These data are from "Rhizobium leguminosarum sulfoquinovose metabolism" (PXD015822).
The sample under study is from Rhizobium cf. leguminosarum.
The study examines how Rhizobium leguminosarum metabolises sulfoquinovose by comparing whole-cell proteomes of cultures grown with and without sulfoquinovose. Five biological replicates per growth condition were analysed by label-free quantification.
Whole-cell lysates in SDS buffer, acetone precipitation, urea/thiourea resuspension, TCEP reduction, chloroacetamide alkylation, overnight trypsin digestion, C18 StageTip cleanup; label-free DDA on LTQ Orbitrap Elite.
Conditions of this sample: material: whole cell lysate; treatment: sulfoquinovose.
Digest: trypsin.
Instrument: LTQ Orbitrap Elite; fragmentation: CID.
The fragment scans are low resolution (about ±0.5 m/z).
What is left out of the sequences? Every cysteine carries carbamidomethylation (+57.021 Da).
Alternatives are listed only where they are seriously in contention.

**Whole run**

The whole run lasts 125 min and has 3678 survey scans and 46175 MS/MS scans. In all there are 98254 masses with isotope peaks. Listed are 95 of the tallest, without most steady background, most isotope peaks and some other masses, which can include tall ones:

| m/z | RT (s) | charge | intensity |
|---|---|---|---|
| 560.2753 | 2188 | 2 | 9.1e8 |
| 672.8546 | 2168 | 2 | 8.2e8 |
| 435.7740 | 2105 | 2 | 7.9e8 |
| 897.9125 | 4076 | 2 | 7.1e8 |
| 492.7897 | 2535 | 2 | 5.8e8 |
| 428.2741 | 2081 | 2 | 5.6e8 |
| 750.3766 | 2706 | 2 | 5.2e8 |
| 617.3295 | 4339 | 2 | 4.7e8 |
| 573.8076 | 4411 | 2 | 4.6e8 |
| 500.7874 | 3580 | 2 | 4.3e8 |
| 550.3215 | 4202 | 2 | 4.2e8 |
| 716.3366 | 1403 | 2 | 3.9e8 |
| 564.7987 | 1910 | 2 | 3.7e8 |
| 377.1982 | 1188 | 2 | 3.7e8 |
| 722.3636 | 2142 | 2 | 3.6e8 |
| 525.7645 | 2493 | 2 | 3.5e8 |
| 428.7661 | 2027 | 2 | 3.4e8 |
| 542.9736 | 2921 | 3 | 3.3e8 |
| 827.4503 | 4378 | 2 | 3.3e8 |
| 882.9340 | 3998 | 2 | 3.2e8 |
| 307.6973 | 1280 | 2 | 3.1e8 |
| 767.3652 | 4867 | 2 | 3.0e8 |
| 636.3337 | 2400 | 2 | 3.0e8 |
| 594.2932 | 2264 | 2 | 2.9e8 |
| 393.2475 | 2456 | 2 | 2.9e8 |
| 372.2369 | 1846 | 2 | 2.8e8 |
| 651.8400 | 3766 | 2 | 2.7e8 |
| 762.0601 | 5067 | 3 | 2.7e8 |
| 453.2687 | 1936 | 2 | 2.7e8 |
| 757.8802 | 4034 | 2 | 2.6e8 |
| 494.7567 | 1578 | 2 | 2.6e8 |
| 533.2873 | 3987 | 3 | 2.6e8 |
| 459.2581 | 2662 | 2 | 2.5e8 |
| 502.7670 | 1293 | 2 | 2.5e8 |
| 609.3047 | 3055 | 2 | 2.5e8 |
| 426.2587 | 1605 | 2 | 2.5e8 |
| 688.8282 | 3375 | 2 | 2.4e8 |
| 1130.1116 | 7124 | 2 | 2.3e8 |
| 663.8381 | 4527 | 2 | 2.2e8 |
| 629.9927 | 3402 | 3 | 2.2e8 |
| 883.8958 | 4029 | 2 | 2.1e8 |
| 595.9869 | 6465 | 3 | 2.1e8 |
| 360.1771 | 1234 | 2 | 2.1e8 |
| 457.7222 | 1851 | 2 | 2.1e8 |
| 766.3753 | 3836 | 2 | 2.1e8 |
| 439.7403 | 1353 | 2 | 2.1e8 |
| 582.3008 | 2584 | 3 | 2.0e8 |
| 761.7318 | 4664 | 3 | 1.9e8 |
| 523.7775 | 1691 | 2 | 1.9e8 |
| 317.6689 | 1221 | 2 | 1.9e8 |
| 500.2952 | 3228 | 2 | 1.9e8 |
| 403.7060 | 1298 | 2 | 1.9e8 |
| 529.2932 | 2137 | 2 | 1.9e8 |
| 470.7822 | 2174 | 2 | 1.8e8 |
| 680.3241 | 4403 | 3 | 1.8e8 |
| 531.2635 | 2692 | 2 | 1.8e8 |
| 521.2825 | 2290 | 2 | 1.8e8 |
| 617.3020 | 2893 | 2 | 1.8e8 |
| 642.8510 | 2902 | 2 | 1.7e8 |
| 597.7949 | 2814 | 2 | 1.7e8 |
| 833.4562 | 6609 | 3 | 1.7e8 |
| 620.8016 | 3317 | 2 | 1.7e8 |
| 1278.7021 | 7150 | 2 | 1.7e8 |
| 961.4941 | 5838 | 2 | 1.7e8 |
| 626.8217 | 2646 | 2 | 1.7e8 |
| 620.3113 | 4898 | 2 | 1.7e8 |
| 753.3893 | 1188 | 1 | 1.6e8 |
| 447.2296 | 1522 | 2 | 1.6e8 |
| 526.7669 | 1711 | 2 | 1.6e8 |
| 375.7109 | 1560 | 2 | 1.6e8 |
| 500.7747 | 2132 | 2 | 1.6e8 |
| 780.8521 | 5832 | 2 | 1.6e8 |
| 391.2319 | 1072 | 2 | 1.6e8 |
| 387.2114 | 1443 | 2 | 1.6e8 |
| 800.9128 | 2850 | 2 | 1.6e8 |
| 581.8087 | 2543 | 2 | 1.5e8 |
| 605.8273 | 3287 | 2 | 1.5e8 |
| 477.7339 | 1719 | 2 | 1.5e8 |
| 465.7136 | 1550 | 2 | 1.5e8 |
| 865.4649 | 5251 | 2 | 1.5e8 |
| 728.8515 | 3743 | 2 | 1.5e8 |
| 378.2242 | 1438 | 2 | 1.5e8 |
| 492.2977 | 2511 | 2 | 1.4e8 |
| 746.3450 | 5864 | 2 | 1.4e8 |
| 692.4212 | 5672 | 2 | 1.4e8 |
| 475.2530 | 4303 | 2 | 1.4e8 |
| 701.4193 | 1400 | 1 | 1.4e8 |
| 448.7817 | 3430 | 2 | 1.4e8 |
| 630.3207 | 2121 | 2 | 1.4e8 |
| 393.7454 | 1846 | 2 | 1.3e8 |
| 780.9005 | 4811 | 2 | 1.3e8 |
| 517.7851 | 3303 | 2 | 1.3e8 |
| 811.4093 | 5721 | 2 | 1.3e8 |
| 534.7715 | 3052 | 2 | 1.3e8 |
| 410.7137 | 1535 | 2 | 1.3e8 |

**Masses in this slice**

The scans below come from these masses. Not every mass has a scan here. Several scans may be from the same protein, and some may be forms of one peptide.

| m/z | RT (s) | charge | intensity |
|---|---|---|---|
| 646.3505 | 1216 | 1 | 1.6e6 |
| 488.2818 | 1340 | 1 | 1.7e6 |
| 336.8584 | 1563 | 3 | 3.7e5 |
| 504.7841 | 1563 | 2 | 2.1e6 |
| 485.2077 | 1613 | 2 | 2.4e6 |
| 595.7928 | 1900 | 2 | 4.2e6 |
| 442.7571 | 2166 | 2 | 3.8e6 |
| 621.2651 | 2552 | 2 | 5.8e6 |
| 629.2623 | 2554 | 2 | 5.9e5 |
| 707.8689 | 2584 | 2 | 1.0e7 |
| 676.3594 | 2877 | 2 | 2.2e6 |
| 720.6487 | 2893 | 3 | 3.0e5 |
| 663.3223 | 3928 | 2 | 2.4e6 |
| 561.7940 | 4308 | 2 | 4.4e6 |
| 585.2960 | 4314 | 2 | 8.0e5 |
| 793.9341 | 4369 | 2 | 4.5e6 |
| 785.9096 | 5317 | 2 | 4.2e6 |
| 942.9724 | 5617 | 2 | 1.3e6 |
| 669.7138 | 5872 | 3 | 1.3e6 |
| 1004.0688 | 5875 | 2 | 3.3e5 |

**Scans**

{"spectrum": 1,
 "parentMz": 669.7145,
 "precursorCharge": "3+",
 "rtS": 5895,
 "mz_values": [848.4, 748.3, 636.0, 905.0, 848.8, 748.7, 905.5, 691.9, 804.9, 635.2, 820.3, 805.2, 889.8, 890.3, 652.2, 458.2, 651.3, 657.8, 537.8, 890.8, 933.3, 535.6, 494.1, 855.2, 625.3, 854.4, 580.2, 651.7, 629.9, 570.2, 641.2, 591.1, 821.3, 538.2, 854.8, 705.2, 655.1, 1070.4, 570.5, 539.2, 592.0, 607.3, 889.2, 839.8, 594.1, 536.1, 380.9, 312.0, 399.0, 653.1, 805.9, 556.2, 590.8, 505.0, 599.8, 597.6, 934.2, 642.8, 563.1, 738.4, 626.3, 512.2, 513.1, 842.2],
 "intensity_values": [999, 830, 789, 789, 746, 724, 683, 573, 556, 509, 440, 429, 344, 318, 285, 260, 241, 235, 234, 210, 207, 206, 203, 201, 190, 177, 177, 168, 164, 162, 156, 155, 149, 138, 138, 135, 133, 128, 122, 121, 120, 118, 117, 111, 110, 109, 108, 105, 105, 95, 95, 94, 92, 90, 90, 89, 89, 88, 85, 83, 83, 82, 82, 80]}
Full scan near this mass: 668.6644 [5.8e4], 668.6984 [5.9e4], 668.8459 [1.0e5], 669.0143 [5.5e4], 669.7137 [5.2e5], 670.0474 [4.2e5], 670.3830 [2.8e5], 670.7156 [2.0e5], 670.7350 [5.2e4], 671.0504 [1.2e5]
Fragment ions: y5 (505.0), y7 (705.2), y8 (820.3), y9 (933.3), y10 (1070.4), y10++ (535.6), y11++ (599.8), y12++ (635.2), y13++ (691.9), y14++ (748.3), y15++ (804.9), y16++ (848.4), y17++ (905.0), b3 (312.0), b4 (399.0), b5 (512.2), b6 (625.3), b7 (738.4), b10++ (537.8), b12++ (651.7), b5-H2O (494.1), b6-H2O (607.3), b6 isotope (626.3), y8 isotope (821.3), y9 isotope (934.2)
Leading candidate: TPLSLLLAQHIDLSAGMVK
P(correct): 99%
Lower-ranked matches: nothing close
From: Outer membrane lipoprotein carrier protein LolA (A4U53_19730, A0A179BT66, Rhizobium leguminosarum)

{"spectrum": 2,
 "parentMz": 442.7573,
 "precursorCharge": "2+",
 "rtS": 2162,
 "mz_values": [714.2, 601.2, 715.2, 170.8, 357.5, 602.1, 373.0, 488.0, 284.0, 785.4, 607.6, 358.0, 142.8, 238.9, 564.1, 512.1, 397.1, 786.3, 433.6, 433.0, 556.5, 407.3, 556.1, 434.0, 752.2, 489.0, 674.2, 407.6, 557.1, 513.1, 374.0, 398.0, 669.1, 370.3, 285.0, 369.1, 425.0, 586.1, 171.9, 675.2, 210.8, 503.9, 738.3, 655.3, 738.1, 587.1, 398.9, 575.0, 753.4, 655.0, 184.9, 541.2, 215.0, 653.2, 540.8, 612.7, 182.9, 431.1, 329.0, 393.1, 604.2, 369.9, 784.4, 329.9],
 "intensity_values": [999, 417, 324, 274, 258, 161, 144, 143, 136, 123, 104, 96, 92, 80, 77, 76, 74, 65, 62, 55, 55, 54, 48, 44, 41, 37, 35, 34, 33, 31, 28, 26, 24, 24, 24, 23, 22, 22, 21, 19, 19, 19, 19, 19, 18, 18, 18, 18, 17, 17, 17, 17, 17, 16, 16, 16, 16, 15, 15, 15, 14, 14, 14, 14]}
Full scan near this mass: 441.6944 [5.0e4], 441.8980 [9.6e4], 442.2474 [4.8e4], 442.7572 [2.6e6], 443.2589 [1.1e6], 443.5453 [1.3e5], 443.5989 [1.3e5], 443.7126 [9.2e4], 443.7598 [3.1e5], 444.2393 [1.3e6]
Fragment ions: y3 (373.0), y4 (488.0), y5 (601.2), y6 (714.2), y6++ (357.5), y7 (785.4), b2 (170.8), b3 (284.0), b4 (397.1), b5 (512.1), a2 (142.8), a4 (369.1), parent-H2O++ (433.6), y3 isotope (374.0), b4 isotope (398.0), y4 isotope (489.0), b5 isotope (513.1), y5 isotope (602.1), y6 isotope (715.2), y7 isotope (786.3)
Leading candidate: VAILDPEK
P(correct): 99%
Lower-ranked matches: nothing close
From: Lrp/AsnC family transcriptional regulator (A4A59_012240, A0ACD5FBQ2, Rhizobium leguminosarum)

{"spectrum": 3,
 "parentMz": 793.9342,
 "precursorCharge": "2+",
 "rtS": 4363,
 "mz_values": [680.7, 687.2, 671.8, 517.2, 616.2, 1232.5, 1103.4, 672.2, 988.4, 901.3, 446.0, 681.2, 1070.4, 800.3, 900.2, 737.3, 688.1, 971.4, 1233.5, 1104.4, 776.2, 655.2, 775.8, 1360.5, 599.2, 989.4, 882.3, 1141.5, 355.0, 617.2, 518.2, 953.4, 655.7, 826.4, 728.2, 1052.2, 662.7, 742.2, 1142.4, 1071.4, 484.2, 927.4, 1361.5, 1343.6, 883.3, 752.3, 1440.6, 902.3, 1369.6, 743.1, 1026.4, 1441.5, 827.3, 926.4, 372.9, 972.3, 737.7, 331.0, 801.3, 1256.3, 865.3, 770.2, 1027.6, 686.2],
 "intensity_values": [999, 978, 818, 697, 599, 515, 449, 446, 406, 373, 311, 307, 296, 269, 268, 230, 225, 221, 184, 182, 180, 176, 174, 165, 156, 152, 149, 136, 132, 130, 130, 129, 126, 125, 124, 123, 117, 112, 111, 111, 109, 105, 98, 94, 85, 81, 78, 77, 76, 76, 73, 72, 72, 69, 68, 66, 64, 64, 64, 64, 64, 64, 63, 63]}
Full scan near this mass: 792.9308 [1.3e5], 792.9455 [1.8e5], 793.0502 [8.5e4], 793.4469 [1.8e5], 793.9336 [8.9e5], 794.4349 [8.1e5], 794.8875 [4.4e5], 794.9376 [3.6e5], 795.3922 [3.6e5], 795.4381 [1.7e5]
Fragment ions: y3 (331.0), y4 (446.0), y5 (517.2), y6 (616.2), y7 (687.2), y8 (800.3), y9 (901.3), y10 (988.4), y11 (1103.4), y12 (1232.5), y13 (1360.5), y13++ (680.7), y14++ (737.3), b3 (355.0), b4 (484.2), b5 (599.2), b6 (686.2), b8 (900.2), b9 (971.4), b10 (1070.4), b11 (1141.5), b12 (1256.3), b13 (1369.6), b14 (1440.6), y13-NH3 (1343.6), y13-H2O++ (671.8), y14-H2O++ (728.2), b7-NH3 (770.2), b8-H2O (882.3), b9-H2O (953.4), y5 isotope (518.2), y6 isotope (617.2), y7 isotope (688.1), y8 isotope (801.3), y9 isotope (902.3), b9 isotope (972.3), y10 isotope (989.4), b10 isotope (1071.4), y11 isotope (1104.4), b11 isotope (1142.4), y12 isotope (1233.5), y13 isotope (1361.5), b14 isotope (1441.5)
Leading candidate: LLQEDSTLAVADLAK
P(correct): 99%
Lower-ranked matches: nothing close
From: Lrp/AsnC family transcriptional regulator (A4A59_012240, A0ACD5FBQ2, Rhizobium leguminosarum)

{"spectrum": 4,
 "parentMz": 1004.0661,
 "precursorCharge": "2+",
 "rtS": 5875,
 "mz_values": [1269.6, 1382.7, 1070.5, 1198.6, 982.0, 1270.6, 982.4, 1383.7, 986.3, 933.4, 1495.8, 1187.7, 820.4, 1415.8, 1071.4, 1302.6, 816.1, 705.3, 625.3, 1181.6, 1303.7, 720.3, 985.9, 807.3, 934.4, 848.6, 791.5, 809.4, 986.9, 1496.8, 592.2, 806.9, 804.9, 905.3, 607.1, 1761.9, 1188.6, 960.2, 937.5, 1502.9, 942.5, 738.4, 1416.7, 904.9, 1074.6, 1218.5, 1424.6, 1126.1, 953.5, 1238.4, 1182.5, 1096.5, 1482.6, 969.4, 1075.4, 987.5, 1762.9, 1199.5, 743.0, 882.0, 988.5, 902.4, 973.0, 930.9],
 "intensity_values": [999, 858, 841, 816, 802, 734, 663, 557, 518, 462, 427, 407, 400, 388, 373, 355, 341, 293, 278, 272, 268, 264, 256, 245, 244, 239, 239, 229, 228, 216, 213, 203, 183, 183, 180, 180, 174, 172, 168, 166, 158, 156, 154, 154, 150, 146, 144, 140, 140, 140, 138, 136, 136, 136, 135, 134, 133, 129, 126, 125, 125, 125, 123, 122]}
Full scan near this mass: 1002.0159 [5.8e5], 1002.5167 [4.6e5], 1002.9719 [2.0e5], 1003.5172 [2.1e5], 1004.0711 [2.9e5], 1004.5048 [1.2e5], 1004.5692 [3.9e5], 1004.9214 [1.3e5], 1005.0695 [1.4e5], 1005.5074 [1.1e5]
The same neutral mass as scan 1, in a different charge state and at about the same time. Shared peaks include scan 1's b7, y7, y8, y9, y10, y15++, y16++ and y17++.
Fragment ions: y6 (592.2), y7 (705.3), y8 (820.4), y9 (933.4), y10 (1070.5), y11 (1198.6), y12 (1269.6), y13 (1382.7), y14 (1495.8), y15++ (804.9), y16++ (848.6), y17++ (904.9), y18++ (953.5), b6 (625.3), b7 (738.4), b8 (809.4), b9 (937.5), b10 (1074.6), b11 (1187.7), b12 (1302.6), b13 (1415.8), b14 (1502.9), b16++ (816.1), b17 (1761.9), y11-NH3 (1181.6), b7-H2O (720.3), b8-H2O (791.5), y9 isotope (934.4), y10 isotope (1071.4), y11-NH3 isotope (1182.5), b11 isotope (1188.6), y11 isotope (1199.5), y12 isotope (1270.6), b12 isotope (1303.7), y13 isotope (1383.7), b13 isotope (1416.7), y14 isotope (1496.8), b17 isotope (1762.9)
Leading candidate: TPLSLLLAQHIDLSAGMVK
P(correct): 99%
Lower-ranked matches: nothing close
From: Outer membrane lipoprotein carrier protein LolA (A4U53_19730, A0A179BT66, Rhizobium leguminosarum)

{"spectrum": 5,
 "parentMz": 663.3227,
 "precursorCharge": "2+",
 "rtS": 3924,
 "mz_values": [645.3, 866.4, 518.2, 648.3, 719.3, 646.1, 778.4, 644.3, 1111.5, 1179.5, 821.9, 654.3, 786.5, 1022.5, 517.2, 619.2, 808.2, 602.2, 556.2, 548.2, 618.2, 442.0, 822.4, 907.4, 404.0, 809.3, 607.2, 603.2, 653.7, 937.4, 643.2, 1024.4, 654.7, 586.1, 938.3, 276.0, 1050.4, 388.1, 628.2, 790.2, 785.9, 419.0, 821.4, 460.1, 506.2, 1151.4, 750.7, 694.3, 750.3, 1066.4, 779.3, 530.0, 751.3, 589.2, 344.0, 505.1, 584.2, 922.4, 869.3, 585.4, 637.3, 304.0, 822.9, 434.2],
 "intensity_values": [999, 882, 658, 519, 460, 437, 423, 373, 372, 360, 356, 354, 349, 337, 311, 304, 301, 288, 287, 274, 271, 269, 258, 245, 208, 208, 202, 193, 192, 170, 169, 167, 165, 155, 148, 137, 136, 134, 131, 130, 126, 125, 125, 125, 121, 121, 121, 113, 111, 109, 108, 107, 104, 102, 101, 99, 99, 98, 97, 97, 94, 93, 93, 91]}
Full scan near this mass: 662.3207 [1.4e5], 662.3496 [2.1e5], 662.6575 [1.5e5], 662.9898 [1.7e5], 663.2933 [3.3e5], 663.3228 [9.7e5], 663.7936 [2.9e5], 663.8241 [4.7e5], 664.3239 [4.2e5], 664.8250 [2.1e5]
Fragment ions: y3 (388.1), y4 (517.2), y5 (648.3), y6 (719.3), y7 (866.4), y8 (937.4), y9 (1024.4), y10 (1111.5), y10++ (556.2), b5 (460.1), b6 (607.2), b10 (1066.4), b11 (1179.5), b5-H2O (442.0), b6-H2O (589.2), parent-H2O++ (654.3)
Leading candidate: DVSSAFAMEQIK
P(correct): 99%
Lower-ranked matches: nothing close
From: Lrp/AsnC family transcriptional regulator (A4A59_012240, A0ACD5FBQ2, Rhizobium leguminosarum)

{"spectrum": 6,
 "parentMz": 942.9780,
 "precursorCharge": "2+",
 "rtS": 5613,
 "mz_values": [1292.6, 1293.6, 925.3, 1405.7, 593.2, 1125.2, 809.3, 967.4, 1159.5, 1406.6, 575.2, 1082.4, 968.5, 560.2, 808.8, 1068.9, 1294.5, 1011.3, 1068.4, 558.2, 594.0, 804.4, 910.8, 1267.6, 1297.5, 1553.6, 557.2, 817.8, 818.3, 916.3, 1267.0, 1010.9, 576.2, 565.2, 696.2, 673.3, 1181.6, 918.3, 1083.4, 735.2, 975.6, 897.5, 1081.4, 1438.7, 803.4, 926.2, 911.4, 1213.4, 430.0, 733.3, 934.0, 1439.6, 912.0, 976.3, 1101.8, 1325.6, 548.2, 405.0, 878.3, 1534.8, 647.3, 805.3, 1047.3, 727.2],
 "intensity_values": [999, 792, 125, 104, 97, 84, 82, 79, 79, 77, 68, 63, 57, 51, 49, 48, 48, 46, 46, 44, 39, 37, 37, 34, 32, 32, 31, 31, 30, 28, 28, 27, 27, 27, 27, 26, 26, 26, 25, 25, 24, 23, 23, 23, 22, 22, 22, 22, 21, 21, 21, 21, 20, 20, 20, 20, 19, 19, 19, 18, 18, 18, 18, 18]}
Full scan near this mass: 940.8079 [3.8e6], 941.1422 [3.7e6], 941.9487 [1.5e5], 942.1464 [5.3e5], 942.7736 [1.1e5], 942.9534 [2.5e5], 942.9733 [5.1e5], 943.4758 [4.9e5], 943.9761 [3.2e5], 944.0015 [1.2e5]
Fragment ions: y5 (560.2), y7 (804.4), y8 (967.4), y9 (1082.4), y11 (1292.6), y12 (1405.7), b5 (593.2), b7 (803.4), b8 (918.3), b9 (1081.4), b11 (1325.6), b12 (1438.7), b13 (1553.6), y4-NH3 (430.0), b5-H2O (575.2), a5 (565.2), a11 (1297.5), y14-H2O++ or y14-NH3++ (809.3), parent-H2O++ (934.0), b5 isotope (594.0), y7 isotope (805.3), y8 isotope (968.5), y9 isotope (1083.4), y11 isotope (1293.6), y12 isotope (1406.6), b12 isotope (1439.6)
Leading candidate: YSTQLPLDYMILDNAK
P(correct): 45%
Lower-ranked matches: YSTQLPLDYMLLDNAK [45%]
From: Lrp/AsnC family transcriptional regulator (A4A59_012240, A0ACD5FBQ2, Rhizobium leguminosarum)

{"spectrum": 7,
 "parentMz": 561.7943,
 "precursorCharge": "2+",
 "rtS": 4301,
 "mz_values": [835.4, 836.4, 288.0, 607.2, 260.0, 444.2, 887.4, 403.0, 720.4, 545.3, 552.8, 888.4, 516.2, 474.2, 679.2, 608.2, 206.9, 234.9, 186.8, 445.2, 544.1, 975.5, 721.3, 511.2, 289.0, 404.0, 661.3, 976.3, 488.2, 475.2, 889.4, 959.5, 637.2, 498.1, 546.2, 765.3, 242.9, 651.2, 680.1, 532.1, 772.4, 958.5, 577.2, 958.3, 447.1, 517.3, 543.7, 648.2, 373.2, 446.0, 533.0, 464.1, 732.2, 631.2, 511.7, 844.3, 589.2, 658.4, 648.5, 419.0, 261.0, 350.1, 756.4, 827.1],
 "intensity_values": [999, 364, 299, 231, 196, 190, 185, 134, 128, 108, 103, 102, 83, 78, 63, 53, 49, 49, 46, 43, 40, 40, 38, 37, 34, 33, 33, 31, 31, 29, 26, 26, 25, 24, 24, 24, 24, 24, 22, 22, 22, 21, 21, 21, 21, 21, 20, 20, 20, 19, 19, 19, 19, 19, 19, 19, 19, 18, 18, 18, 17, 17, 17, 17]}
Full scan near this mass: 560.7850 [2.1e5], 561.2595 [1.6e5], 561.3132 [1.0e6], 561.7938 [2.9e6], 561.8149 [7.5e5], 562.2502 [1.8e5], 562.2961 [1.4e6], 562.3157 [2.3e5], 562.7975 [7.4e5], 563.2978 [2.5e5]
Fragment ions: y4 (444.2), y5 (607.2), y6 (720.4), y7 (835.4), y8++ (511.2), b2 (288.0), b3 (403.0), b4 (516.2), b5 (679.2), b7 (889.4), b4-H2O (498.1), b5-H2O (661.3), b8-H2O (958.3), a2 (260.0), a4 (488.2), a5 (651.2), parent-H2O++ (552.8), b3 isotope (404.0), y4 isotope (445.2), b4 isotope (517.3), y5 isotope (608.2), b5 isotope (680.1), y6 isotope (721.3), y7 isotope (836.4)
Leading candidate: TWDLYPLSK
P(correct): 99%
Lower-ranked matches: nothing close
From: Outer membrane lipoprotein carrier protein LolA (A4U53_19730, A0A179BT66, Rhizobium leguminosarum)

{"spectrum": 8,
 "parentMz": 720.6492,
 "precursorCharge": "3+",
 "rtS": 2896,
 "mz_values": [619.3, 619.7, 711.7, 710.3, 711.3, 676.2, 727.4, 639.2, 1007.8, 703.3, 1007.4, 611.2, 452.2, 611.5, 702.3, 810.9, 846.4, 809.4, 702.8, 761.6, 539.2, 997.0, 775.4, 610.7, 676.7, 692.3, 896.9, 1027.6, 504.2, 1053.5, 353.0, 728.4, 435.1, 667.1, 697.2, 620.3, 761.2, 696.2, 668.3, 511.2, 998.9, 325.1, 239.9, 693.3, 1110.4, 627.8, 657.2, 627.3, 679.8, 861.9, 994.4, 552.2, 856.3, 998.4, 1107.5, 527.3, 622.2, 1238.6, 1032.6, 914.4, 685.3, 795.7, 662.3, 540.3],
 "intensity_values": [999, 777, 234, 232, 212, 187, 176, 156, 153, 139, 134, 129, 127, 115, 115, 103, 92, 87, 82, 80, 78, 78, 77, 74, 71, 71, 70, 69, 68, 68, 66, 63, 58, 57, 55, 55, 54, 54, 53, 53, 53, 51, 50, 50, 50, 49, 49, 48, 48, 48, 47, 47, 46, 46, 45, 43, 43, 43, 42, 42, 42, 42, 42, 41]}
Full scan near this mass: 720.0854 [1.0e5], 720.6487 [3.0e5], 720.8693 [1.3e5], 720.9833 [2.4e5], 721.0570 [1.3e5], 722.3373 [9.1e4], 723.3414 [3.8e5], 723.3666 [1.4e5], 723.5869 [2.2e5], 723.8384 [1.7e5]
Fragment ions: y4 (552.2), y5 (639.2), y6 (710.3), y7 (809.4), y9 (1053.5), y9++ (527.3), y11++ (619.3), b8 (994.4), b9 (1107.5), b10++ (611.5), b11++ (676.2), b13++ (761.6), b15++ (861.9), b17++ (1007.8), y6-H2O (692.3), b5-NH3 (662.3)
Leading candidate: YDDERDEAIDEVASNYQK
P(correct): 99%
Lower-ranked matches: nothing close
From: DUF1217 domain-containing protein (CUJ84_Chr000621, A0A2K9YYG1, Rhizobium leguminosarum)

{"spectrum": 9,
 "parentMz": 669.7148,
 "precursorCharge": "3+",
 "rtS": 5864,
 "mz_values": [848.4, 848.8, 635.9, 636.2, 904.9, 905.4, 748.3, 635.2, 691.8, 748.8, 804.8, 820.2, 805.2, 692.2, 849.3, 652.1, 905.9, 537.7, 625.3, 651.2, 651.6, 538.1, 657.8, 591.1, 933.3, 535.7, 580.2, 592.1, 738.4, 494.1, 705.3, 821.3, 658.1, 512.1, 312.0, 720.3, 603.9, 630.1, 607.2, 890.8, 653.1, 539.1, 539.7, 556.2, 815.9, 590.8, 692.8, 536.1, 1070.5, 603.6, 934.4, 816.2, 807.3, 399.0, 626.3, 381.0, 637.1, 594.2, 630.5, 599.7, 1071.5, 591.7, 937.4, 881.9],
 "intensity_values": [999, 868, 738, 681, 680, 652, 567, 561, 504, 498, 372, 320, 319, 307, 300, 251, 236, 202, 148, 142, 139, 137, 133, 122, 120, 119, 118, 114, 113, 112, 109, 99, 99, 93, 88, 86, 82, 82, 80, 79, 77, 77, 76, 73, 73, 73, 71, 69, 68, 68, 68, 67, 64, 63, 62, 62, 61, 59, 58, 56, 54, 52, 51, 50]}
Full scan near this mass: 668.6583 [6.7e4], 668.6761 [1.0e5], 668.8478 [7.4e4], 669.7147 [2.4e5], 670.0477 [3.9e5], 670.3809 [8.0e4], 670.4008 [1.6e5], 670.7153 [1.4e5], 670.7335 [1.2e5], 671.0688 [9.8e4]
The same precursor as scan 1. Recurring here: that scan's y10++, y11++, y12++, y13++, y14++, y15++, y16++ and y17++.
Fragment ions: y7 (705.3), y8 (820.2), y9 (933.3), y10 (1070.5), y10++ (535.7), y11++ (599.7), y12++ (635.2), y13++ (691.8), y14++ (748.3), y15++ (804.8), y16++ (848.4), y17++ (904.9), y17+++ (603.9), y18+++ (636.2), b3 (312.0), b4 (399.0), b5 (512.1), b6 (625.3), b7 (738.4), b9 (937.4), b10++ (537.7), b11++ (594.2), b12++ (652.1), b16++ (815.9), b4-H2O (381.0), b5-H2O (494.1), b6-H2O (607.2), b7-H2O (720.3), b6 isotope (626.3), y8 isotope (821.3), y9 isotope (934.4), y10 isotope (1071.5)
Leading candidate: TPLSLLLAQHIDLSAGMVK
P(correct): 99%
Lower-ranked matches: nothing close
From: Outer membrane lipoprotein carrier protein LolA (A4U53_19730, A0A179BT66, Rhizobium leguminosarum)

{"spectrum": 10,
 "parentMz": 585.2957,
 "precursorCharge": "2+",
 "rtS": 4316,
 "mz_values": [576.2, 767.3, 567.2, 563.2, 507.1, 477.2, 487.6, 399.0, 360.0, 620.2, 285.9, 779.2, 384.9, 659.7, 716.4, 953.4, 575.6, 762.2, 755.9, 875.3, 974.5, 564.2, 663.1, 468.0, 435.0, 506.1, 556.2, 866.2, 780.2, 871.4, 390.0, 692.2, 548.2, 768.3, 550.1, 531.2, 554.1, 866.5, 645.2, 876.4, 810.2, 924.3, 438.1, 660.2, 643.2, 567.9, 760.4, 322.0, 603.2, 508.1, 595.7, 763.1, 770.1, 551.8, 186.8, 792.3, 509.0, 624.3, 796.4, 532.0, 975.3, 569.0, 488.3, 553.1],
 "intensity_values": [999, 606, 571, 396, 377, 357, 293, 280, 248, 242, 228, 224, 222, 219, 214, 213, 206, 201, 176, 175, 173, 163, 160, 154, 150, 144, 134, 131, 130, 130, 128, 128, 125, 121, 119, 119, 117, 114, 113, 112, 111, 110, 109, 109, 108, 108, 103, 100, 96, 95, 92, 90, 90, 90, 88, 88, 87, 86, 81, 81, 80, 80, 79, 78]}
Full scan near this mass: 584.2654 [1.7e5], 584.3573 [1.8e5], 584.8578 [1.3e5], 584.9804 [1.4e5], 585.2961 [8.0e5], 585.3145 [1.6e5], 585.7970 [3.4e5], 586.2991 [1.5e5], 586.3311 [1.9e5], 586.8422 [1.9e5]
Fragment ions: y3 (360.0), y4 (507.1), y5 (620.2), y6 (767.3), y7 (866.2), y8 (953.4), y8++ (477.2), b5 (550.1), b6 (663.1), b7 (810.2), b8 (924.3), y5-NH3 (603.2), b3-H2O (285.9), b6-H2O (645.2), b7-H2O (792.3), parent-H2O++ (576.2), y4 isotope (508.1), y6 isotope (768.3)
Leading candidate: DTSVM[Oxidation]IFNVK
P(correct): 99%
Lower-ranked matches: nothing close
From: Outer membrane lipoprotein carrier protein LolA (A4U53_19730, A0A179BT66, Rhizobium leguminosarum)

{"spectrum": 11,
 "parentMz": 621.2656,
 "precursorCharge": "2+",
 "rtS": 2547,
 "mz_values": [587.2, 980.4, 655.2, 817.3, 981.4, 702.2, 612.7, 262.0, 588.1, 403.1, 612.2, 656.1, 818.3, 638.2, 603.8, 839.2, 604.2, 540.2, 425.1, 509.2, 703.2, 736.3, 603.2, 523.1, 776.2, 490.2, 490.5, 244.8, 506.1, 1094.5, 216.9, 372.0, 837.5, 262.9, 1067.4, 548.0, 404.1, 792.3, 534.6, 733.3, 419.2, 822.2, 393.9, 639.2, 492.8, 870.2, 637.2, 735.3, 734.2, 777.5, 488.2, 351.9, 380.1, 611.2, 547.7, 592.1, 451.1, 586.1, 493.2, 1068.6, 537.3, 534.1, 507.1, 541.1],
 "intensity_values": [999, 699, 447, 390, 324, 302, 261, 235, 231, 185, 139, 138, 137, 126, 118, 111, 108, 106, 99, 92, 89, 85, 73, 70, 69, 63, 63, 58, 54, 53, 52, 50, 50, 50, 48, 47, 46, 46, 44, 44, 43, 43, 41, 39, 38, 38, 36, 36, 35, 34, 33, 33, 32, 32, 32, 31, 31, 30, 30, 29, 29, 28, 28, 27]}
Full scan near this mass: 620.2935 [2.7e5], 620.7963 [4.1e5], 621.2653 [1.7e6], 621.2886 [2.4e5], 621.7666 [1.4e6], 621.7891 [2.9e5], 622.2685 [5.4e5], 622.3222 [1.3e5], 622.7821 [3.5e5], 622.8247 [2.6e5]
Fragment ions: y3 (403.1), y4 (490.2), y5 (587.2), y6 (702.2), y7 (817.3), y8 (980.4), y9 (1094.5), y9++ (547.7), b2 (262.0), b3 (425.1), b4 (540.2), b5 (655.2), b7 (839.2), b9 (1067.4), b4-NH3 (523.1), b5-H2O (637.2), b5-NH3 (638.2), b6-NH3 (735.3), b7-NH3 (822.2), parent-H2O++ (612.2), y3 isotope (404.1), b4 isotope (541.1), y5 isotope (588.1), b5-NH3 isotope (639.2), b5 isotope (656.1), y6 isotope (703.2), y7 isotope (818.3), y8 isotope (981.4), b9 isotope (1068.6)
Leading candidate: FNYDDPSPMR
P(correct): 99%
Lower-ranked matches: nothing close
From: Outer membrane lipoprotein carrier protein LolA (A4U53_19730, A0A179BT66, Rhizobium leguminosarum)

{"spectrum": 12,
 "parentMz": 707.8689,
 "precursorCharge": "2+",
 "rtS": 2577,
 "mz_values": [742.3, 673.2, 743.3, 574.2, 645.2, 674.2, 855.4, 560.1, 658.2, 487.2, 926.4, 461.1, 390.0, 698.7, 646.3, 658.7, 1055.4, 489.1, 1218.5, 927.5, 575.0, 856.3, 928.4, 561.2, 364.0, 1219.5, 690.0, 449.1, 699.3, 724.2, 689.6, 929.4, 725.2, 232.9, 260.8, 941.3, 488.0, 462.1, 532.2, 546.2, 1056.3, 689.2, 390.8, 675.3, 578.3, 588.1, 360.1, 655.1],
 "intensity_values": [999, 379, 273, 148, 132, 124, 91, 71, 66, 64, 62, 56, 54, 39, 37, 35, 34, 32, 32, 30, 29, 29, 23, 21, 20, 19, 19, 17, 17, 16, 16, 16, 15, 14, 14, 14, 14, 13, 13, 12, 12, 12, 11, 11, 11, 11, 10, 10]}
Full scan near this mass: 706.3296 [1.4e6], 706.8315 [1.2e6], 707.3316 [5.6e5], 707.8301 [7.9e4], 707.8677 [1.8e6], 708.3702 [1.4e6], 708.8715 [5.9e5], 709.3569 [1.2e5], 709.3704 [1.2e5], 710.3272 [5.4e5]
Fragment ions: y3 (390.0), y4 (487.2), y5 (588.1), y6 (645.2), y7 (742.3), y8 (855.4), y9 (926.4), y10 (1055.4), y11 (1218.5), y12++ (658.2), b4 (489.1), b5 (560.1), b6 (673.2), b9 (928.4), a4 (461.1), parent-H2O++ (698.7), y4 isotope (488.0), b5 isotope (561.2), y6 isotope (646.3), b6 isotope (674.2), y7 isotope (743.3), y8 isotope (856.3), y9 isotope (927.5), b9 isotope (929.4), y10 isotope (1056.3), y11 isotope (1219.5)
Leading candidate: VPYEAIPGTPQSR
P(correct): 99%
Lower-ranked matches: nothing close
From: a variant or close relative of Outer membrane lipoprotein carrier protein LolA (A4U53_19730, A0A179BT66, Rhizobium leguminosarum)

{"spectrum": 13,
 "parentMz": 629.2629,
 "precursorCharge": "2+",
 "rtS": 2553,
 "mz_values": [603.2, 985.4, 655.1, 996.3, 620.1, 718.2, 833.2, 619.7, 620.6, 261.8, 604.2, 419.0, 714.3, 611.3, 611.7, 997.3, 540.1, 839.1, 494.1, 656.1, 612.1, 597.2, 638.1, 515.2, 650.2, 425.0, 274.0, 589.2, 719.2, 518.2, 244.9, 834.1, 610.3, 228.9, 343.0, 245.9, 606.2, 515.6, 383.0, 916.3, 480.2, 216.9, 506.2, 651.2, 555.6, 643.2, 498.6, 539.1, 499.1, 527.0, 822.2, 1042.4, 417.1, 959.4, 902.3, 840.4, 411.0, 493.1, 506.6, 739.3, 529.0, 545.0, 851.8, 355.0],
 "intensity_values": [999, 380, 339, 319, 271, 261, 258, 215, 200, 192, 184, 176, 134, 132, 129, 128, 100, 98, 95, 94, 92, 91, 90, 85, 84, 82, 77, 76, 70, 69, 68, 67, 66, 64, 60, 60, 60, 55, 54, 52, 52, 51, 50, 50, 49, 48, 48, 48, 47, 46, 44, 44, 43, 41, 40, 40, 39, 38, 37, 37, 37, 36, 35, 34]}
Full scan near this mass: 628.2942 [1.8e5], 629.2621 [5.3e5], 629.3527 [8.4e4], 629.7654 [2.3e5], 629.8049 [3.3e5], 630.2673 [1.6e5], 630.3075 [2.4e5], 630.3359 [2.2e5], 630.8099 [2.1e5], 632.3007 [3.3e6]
Compared with scan 11, the neutral mass is about 15.99 Da heavier. Recurring here: scan 11's b3, b4, b5 and b7. Moved by the same mass: scan 11's y3 to 419.0, y4 to 506.2, y5 to 603.2, y6 to 718.2, y7 to 833.2.
Fragment ions: y3 (419.0), y4 (506.2), y5 (603.2), y6 (718.2), y7 (833.2), y7++ (417.1), y8 (996.3), y8++ (498.6), b3 (425.0), b4 (540.1), b5 (655.1), b7 (839.1), b2-NH3 (244.9), b5-NH3 (638.1), b7-NH3 (822.2), parent-H2O++ (620.1), y5 isotope (604.2), b5 isotope (656.1), y6 isotope (719.2), y7 isotope (834.1), y8 isotope (997.3)
Leading candidate: FNYDDPSPM[Oxidation]R
P(correct): 99%
Lower-ranked matches: nothing close
From: Outer membrane lipoprotein carrier protein LolA (A4U53_19730, A0A179BT66, Rhizobium leguminosarum)

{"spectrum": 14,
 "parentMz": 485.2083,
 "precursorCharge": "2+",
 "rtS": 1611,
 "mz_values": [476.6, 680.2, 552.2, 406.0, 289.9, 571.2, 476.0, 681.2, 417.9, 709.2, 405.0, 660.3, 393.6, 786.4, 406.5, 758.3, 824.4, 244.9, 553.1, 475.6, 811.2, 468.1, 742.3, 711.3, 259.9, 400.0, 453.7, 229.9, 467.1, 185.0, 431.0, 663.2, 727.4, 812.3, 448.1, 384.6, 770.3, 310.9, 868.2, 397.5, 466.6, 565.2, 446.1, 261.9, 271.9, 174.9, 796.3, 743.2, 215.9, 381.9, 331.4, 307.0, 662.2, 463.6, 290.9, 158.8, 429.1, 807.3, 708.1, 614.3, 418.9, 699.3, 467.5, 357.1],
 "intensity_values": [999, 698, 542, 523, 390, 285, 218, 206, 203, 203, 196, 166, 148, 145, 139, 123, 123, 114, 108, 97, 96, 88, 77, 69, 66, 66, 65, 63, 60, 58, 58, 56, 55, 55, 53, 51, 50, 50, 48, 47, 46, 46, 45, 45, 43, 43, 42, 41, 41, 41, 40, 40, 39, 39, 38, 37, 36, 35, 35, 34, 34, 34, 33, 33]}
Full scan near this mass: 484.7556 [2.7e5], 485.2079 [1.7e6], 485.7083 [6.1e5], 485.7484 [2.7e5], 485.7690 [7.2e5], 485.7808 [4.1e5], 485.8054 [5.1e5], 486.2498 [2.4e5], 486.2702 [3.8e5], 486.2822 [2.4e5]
Fragment ions: y1 (174.9), y3 (405.0), y4 (552.2), y5 (680.2), y6 (811.2), y6++ (406.0), y7 (868.2), b4 (417.9), b5 (565.2), b4-H2O (400.0), a3 (261.9), y2 or b3 (289.9), parent-H2O++ (476.0), b4 isotope (418.9), y4 isotope (553.1), y5 isotope (681.2), y6 isotope (812.3)
Leading candidate: TGMQFDDR
P(correct): 99%
Lower-ranked matches: nothing close
From: Outer membrane lipoprotein carrier protein LolA (A4U53_19730, A0A179BT66, Rhizobium leguminosarum)

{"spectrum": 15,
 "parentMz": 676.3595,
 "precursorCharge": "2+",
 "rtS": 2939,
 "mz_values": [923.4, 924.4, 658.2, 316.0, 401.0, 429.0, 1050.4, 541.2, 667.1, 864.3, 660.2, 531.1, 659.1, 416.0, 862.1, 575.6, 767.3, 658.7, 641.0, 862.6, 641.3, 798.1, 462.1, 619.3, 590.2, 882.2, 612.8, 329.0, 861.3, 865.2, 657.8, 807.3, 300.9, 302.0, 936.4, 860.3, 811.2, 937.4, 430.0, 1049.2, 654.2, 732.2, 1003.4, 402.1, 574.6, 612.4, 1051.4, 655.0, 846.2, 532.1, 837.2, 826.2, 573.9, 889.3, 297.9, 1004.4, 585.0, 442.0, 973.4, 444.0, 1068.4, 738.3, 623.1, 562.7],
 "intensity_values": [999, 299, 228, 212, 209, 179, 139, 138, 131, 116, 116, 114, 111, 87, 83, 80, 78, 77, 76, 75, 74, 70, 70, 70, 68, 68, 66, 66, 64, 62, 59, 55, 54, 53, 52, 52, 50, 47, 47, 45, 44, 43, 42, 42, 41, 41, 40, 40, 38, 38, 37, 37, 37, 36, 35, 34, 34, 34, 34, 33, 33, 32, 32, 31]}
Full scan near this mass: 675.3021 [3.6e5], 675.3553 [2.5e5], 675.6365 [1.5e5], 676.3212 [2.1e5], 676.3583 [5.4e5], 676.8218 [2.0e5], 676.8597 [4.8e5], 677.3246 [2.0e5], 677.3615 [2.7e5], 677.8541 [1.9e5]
Fragment ions: no ion series assigned
Leading candidate: no confident match

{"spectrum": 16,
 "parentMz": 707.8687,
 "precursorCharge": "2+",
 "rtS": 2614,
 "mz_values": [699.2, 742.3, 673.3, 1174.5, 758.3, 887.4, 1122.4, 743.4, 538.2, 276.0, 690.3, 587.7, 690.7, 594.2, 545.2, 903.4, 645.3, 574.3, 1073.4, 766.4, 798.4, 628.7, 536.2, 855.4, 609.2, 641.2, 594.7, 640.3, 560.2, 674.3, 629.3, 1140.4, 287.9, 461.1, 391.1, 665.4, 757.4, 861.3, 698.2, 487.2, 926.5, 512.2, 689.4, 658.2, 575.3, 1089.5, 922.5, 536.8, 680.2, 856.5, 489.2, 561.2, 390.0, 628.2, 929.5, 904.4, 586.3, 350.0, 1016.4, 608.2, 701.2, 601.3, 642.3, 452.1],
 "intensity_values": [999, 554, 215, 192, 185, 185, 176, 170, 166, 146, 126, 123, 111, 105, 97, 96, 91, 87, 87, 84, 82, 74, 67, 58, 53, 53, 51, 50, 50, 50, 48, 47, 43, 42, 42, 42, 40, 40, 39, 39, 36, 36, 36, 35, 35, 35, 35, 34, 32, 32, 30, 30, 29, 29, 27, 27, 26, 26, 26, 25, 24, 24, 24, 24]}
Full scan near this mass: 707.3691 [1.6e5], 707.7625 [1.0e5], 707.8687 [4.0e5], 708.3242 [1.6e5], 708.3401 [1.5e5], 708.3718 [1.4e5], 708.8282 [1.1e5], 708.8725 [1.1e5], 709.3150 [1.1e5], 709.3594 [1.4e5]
Same precursor as scan 12. Shared peaks include scan 12's b5, b6, y3, y4, y6, y7, y8 and y9.
Fragment ions: y3 (390.0), y4 (487.2), y6 (645.3), y7 (742.3), y8 (855.4), y9 (926.5), b4 (489.2), b5 (560.2), b6 (673.3), y6-NH3 (628.2), a4 (461.1), parent-H2O++ (699.2), b6 isotope (674.3), y7 isotope (743.4), y8 isotope (856.5)
Leading candidate: VPYEAIPGTPQSR
P(correct): 98%
Lower-ranked matches: nothing close
From: a variant or close relative of Outer membrane lipoprotein carrier protein LolA (A4U53_19730, A0A179BT66, Rhizobium leguminosarum)

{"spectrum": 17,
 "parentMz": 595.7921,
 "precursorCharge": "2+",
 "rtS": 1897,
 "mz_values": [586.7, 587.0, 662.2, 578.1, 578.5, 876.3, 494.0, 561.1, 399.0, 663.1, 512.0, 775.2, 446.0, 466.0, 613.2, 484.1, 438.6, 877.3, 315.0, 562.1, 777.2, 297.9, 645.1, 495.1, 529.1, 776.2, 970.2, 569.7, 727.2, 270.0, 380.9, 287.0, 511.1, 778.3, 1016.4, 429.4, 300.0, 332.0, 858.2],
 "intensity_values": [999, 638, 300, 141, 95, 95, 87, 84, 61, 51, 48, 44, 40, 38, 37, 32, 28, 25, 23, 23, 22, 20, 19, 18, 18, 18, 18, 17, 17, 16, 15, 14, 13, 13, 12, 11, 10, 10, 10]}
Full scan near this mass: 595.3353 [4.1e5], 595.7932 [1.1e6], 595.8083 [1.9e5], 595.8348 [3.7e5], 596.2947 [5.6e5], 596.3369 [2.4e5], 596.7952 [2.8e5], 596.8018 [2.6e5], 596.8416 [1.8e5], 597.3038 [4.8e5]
Fragment ions: y4 (446.0), y5 (561.1), y6 (662.2), y7 (775.2), y8 (876.3), y8++ (438.6), b2-NH3 (297.9), b3-NH3 (399.0), b4-NH3 (512.0), b5-NH3 (613.2), parent-H2O++ (586.7), y5 isotope (562.1), y6 isotope (663.1), y7 isotope (776.2), y8 isotope (877.3)
Leading candidate: QWTITDNQGK
P(correct): 99%
Lower-ranked matches: nothing close
From: Outer membrane lipoprotein carrier protein LolA (A4U53_19730, A0A179BT66, Rhizobium leguminosarum)

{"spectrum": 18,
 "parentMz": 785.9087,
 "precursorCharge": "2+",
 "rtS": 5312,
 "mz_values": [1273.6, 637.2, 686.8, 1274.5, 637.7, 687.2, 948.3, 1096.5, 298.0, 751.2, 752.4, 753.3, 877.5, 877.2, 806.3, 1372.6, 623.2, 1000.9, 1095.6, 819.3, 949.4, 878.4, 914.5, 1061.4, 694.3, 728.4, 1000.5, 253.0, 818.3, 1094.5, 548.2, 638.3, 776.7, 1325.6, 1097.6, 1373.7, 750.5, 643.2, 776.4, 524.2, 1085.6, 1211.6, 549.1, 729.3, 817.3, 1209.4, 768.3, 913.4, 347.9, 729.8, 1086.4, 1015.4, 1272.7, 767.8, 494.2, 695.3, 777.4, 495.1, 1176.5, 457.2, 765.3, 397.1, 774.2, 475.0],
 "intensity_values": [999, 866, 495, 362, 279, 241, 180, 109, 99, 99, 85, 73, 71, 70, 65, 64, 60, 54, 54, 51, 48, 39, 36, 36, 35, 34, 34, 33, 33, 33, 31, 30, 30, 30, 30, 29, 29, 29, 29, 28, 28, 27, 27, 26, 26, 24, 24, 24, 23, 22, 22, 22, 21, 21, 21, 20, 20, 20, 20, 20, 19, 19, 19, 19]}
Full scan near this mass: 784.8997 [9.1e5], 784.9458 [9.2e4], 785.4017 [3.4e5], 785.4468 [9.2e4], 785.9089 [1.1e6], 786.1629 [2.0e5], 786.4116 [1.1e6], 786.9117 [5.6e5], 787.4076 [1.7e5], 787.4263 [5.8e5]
Fragment ions: y3 (457.2), y5 (643.2), y6 (806.3), y7 (877.5), y8 (948.3), y9 (1061.4), y11 (1273.6), y11++ (637.2), y12 (1372.6), y12++ (686.8), b3 (298.0), b6 (623.2), b7 (694.3), b8 (765.3), b11-H2O (1096.5), a10 (1015.4), b7 isotope (695.3), y7 isotope (878.4), y8 isotope (949.4), b11-H2O isotope (1097.6), y11 isotope (1274.5), y12 isotope (1373.7)
Leading candidate: VVVPDIAAYDAFYK
P(correct): 99%
Lower-ranked matches: nothing close
From: Lrp/AsnC family transcriptional regulator (A4A59_012240, A0ACD5FBQ2, Rhizobium leguminosarum)

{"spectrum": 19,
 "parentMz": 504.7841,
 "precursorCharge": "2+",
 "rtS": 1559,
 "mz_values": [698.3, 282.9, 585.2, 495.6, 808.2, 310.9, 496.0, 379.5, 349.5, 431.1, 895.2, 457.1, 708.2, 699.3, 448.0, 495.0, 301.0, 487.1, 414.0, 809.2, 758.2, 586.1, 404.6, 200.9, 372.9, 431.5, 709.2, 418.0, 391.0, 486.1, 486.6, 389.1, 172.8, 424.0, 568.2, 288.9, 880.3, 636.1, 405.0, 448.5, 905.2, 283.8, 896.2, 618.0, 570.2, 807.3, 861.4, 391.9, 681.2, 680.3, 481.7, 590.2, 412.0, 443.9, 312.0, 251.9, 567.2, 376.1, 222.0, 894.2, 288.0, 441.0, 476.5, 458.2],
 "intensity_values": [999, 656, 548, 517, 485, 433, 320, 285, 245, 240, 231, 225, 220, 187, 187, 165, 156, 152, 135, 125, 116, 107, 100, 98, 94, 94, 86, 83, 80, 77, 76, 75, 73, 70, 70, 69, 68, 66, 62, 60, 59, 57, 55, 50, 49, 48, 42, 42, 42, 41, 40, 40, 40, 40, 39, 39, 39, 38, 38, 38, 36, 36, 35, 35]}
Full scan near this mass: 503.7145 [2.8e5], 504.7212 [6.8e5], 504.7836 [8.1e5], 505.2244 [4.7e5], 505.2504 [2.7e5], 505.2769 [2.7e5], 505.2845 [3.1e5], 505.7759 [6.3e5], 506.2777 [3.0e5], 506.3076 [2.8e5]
Fragment ions: y3 (301.0), y4 (457.1), y5 (585.2), y6 (698.3), y6++ (349.5), y7 (861.4), y7++ (431.1), b2 (310.9), b3 (424.0), b5 (708.2), y5-H2O (567.2), y5-NH3 (568.2), y6-NH3 (681.2), a2 (282.9), parent-H2O++ (495.6), y4 isotope (458.2), y5 isotope (586.1), y6 isotope (699.3), b5 isotope (709.2)
Leading candidate: FYIQRPGK
P(correct): 99%
Lower-ranked matches: nothing close
From: Outer membrane lipoprotein carrier protein LolA (A4U53_19730, A0A179BT66, Rhizobium leguminosarum)

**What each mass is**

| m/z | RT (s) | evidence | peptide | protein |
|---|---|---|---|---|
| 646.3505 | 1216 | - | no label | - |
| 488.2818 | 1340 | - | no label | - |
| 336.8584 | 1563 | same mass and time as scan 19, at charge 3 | FYIQRPGK | Outer membrane lipoprotein carrier protein LolA (A0A179BT66) |
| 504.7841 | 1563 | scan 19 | FYIQRPGK | Outer membrane lipoprotein carrier protein LolA (A0A179BT66) |
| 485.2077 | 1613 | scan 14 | TGMQFDDR | Outer membrane lipoprotein carrier protein LolA (A0A179BT66) |
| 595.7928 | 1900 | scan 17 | QWTITDNQGK | Outer membrane lipoprotein carrier protein LolA (A0A179BT66) |
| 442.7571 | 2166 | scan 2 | VAILDPEK | Lrp/AsnC family transcriptional regulator (A0ACD5FBQ2) |
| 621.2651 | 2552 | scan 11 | FNYDDPSPMR | Outer membrane lipoprotein carrier protein LolA (A0A179BT66) |
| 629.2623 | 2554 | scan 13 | FNYDDPSPM[Oxidation]R | Outer membrane lipoprotein carrier protein LolA (A0A179BT66) |
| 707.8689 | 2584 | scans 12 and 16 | VPYEAIPGTPQSR | a variant or close relative of Outer membrane lipoprotein carrier protein LolA (A0A179BT66) |
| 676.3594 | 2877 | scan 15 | no label | - |
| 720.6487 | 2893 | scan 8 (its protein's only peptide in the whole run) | YDDERDEAIDEVASNYQK | DUF1217 domain-containing protein (A0A2K9YYG1) (rests on one peptide) |
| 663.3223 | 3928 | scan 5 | DVSSAFAMEQIK | Lrp/AsnC family transcriptional regulator (A0ACD5FBQ2) |
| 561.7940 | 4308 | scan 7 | TWDLYPLSK | Outer membrane lipoprotein carrier protein LolA (A0A179BT66) |
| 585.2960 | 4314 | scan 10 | DTSVM[Oxidation]IFNVK | Outer membrane lipoprotein carrier protein LolA (A0A179BT66) |
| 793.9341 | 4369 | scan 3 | LLQEDSTLAVADLAK | Lrp/AsnC family transcriptional regulator (A0ACD5FBQ2) |
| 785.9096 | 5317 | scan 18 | VVVPDIAAYDAFYK | Lrp/AsnC family transcriptional regulator (A0ACD5FBQ2) |
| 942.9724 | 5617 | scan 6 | YSTQLPLDYMILDNAK (I or L uncertain) | Lrp/AsnC family transcriptional regulator (A0ACD5FBQ2) |
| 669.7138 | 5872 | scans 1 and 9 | TPLSLLLAQHIDLSAGMVK | Outer membrane lipoprotein carrier protein LolA (A0A179BT66) |
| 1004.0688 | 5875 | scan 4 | TPLSLLLAQHIDLSAGMVK | Outer membrane lipoprotein carrier protein LolA (A0A179BT66) |

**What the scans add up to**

- Scans 1, 4, 7, 9, 10, 11, 12, 13, 14, 16, 17 and 19: 8 peptides of Outer membrane lipoprotein carrier protein LolA (A4U53_19730, A0A179BT66, Rhizobium leguminosarum) or of its close relatives.
- Scans 2, 3, 5, 6 and 18: 5 peptides of Lrp/AsnC family transcriptional regulator (A4A59_012240, A0ACD5FBQ2, Rhizobium leguminosarum). These scans cover residues 11-25, 51-58, 108-121 and 131-158 of its 162 residues.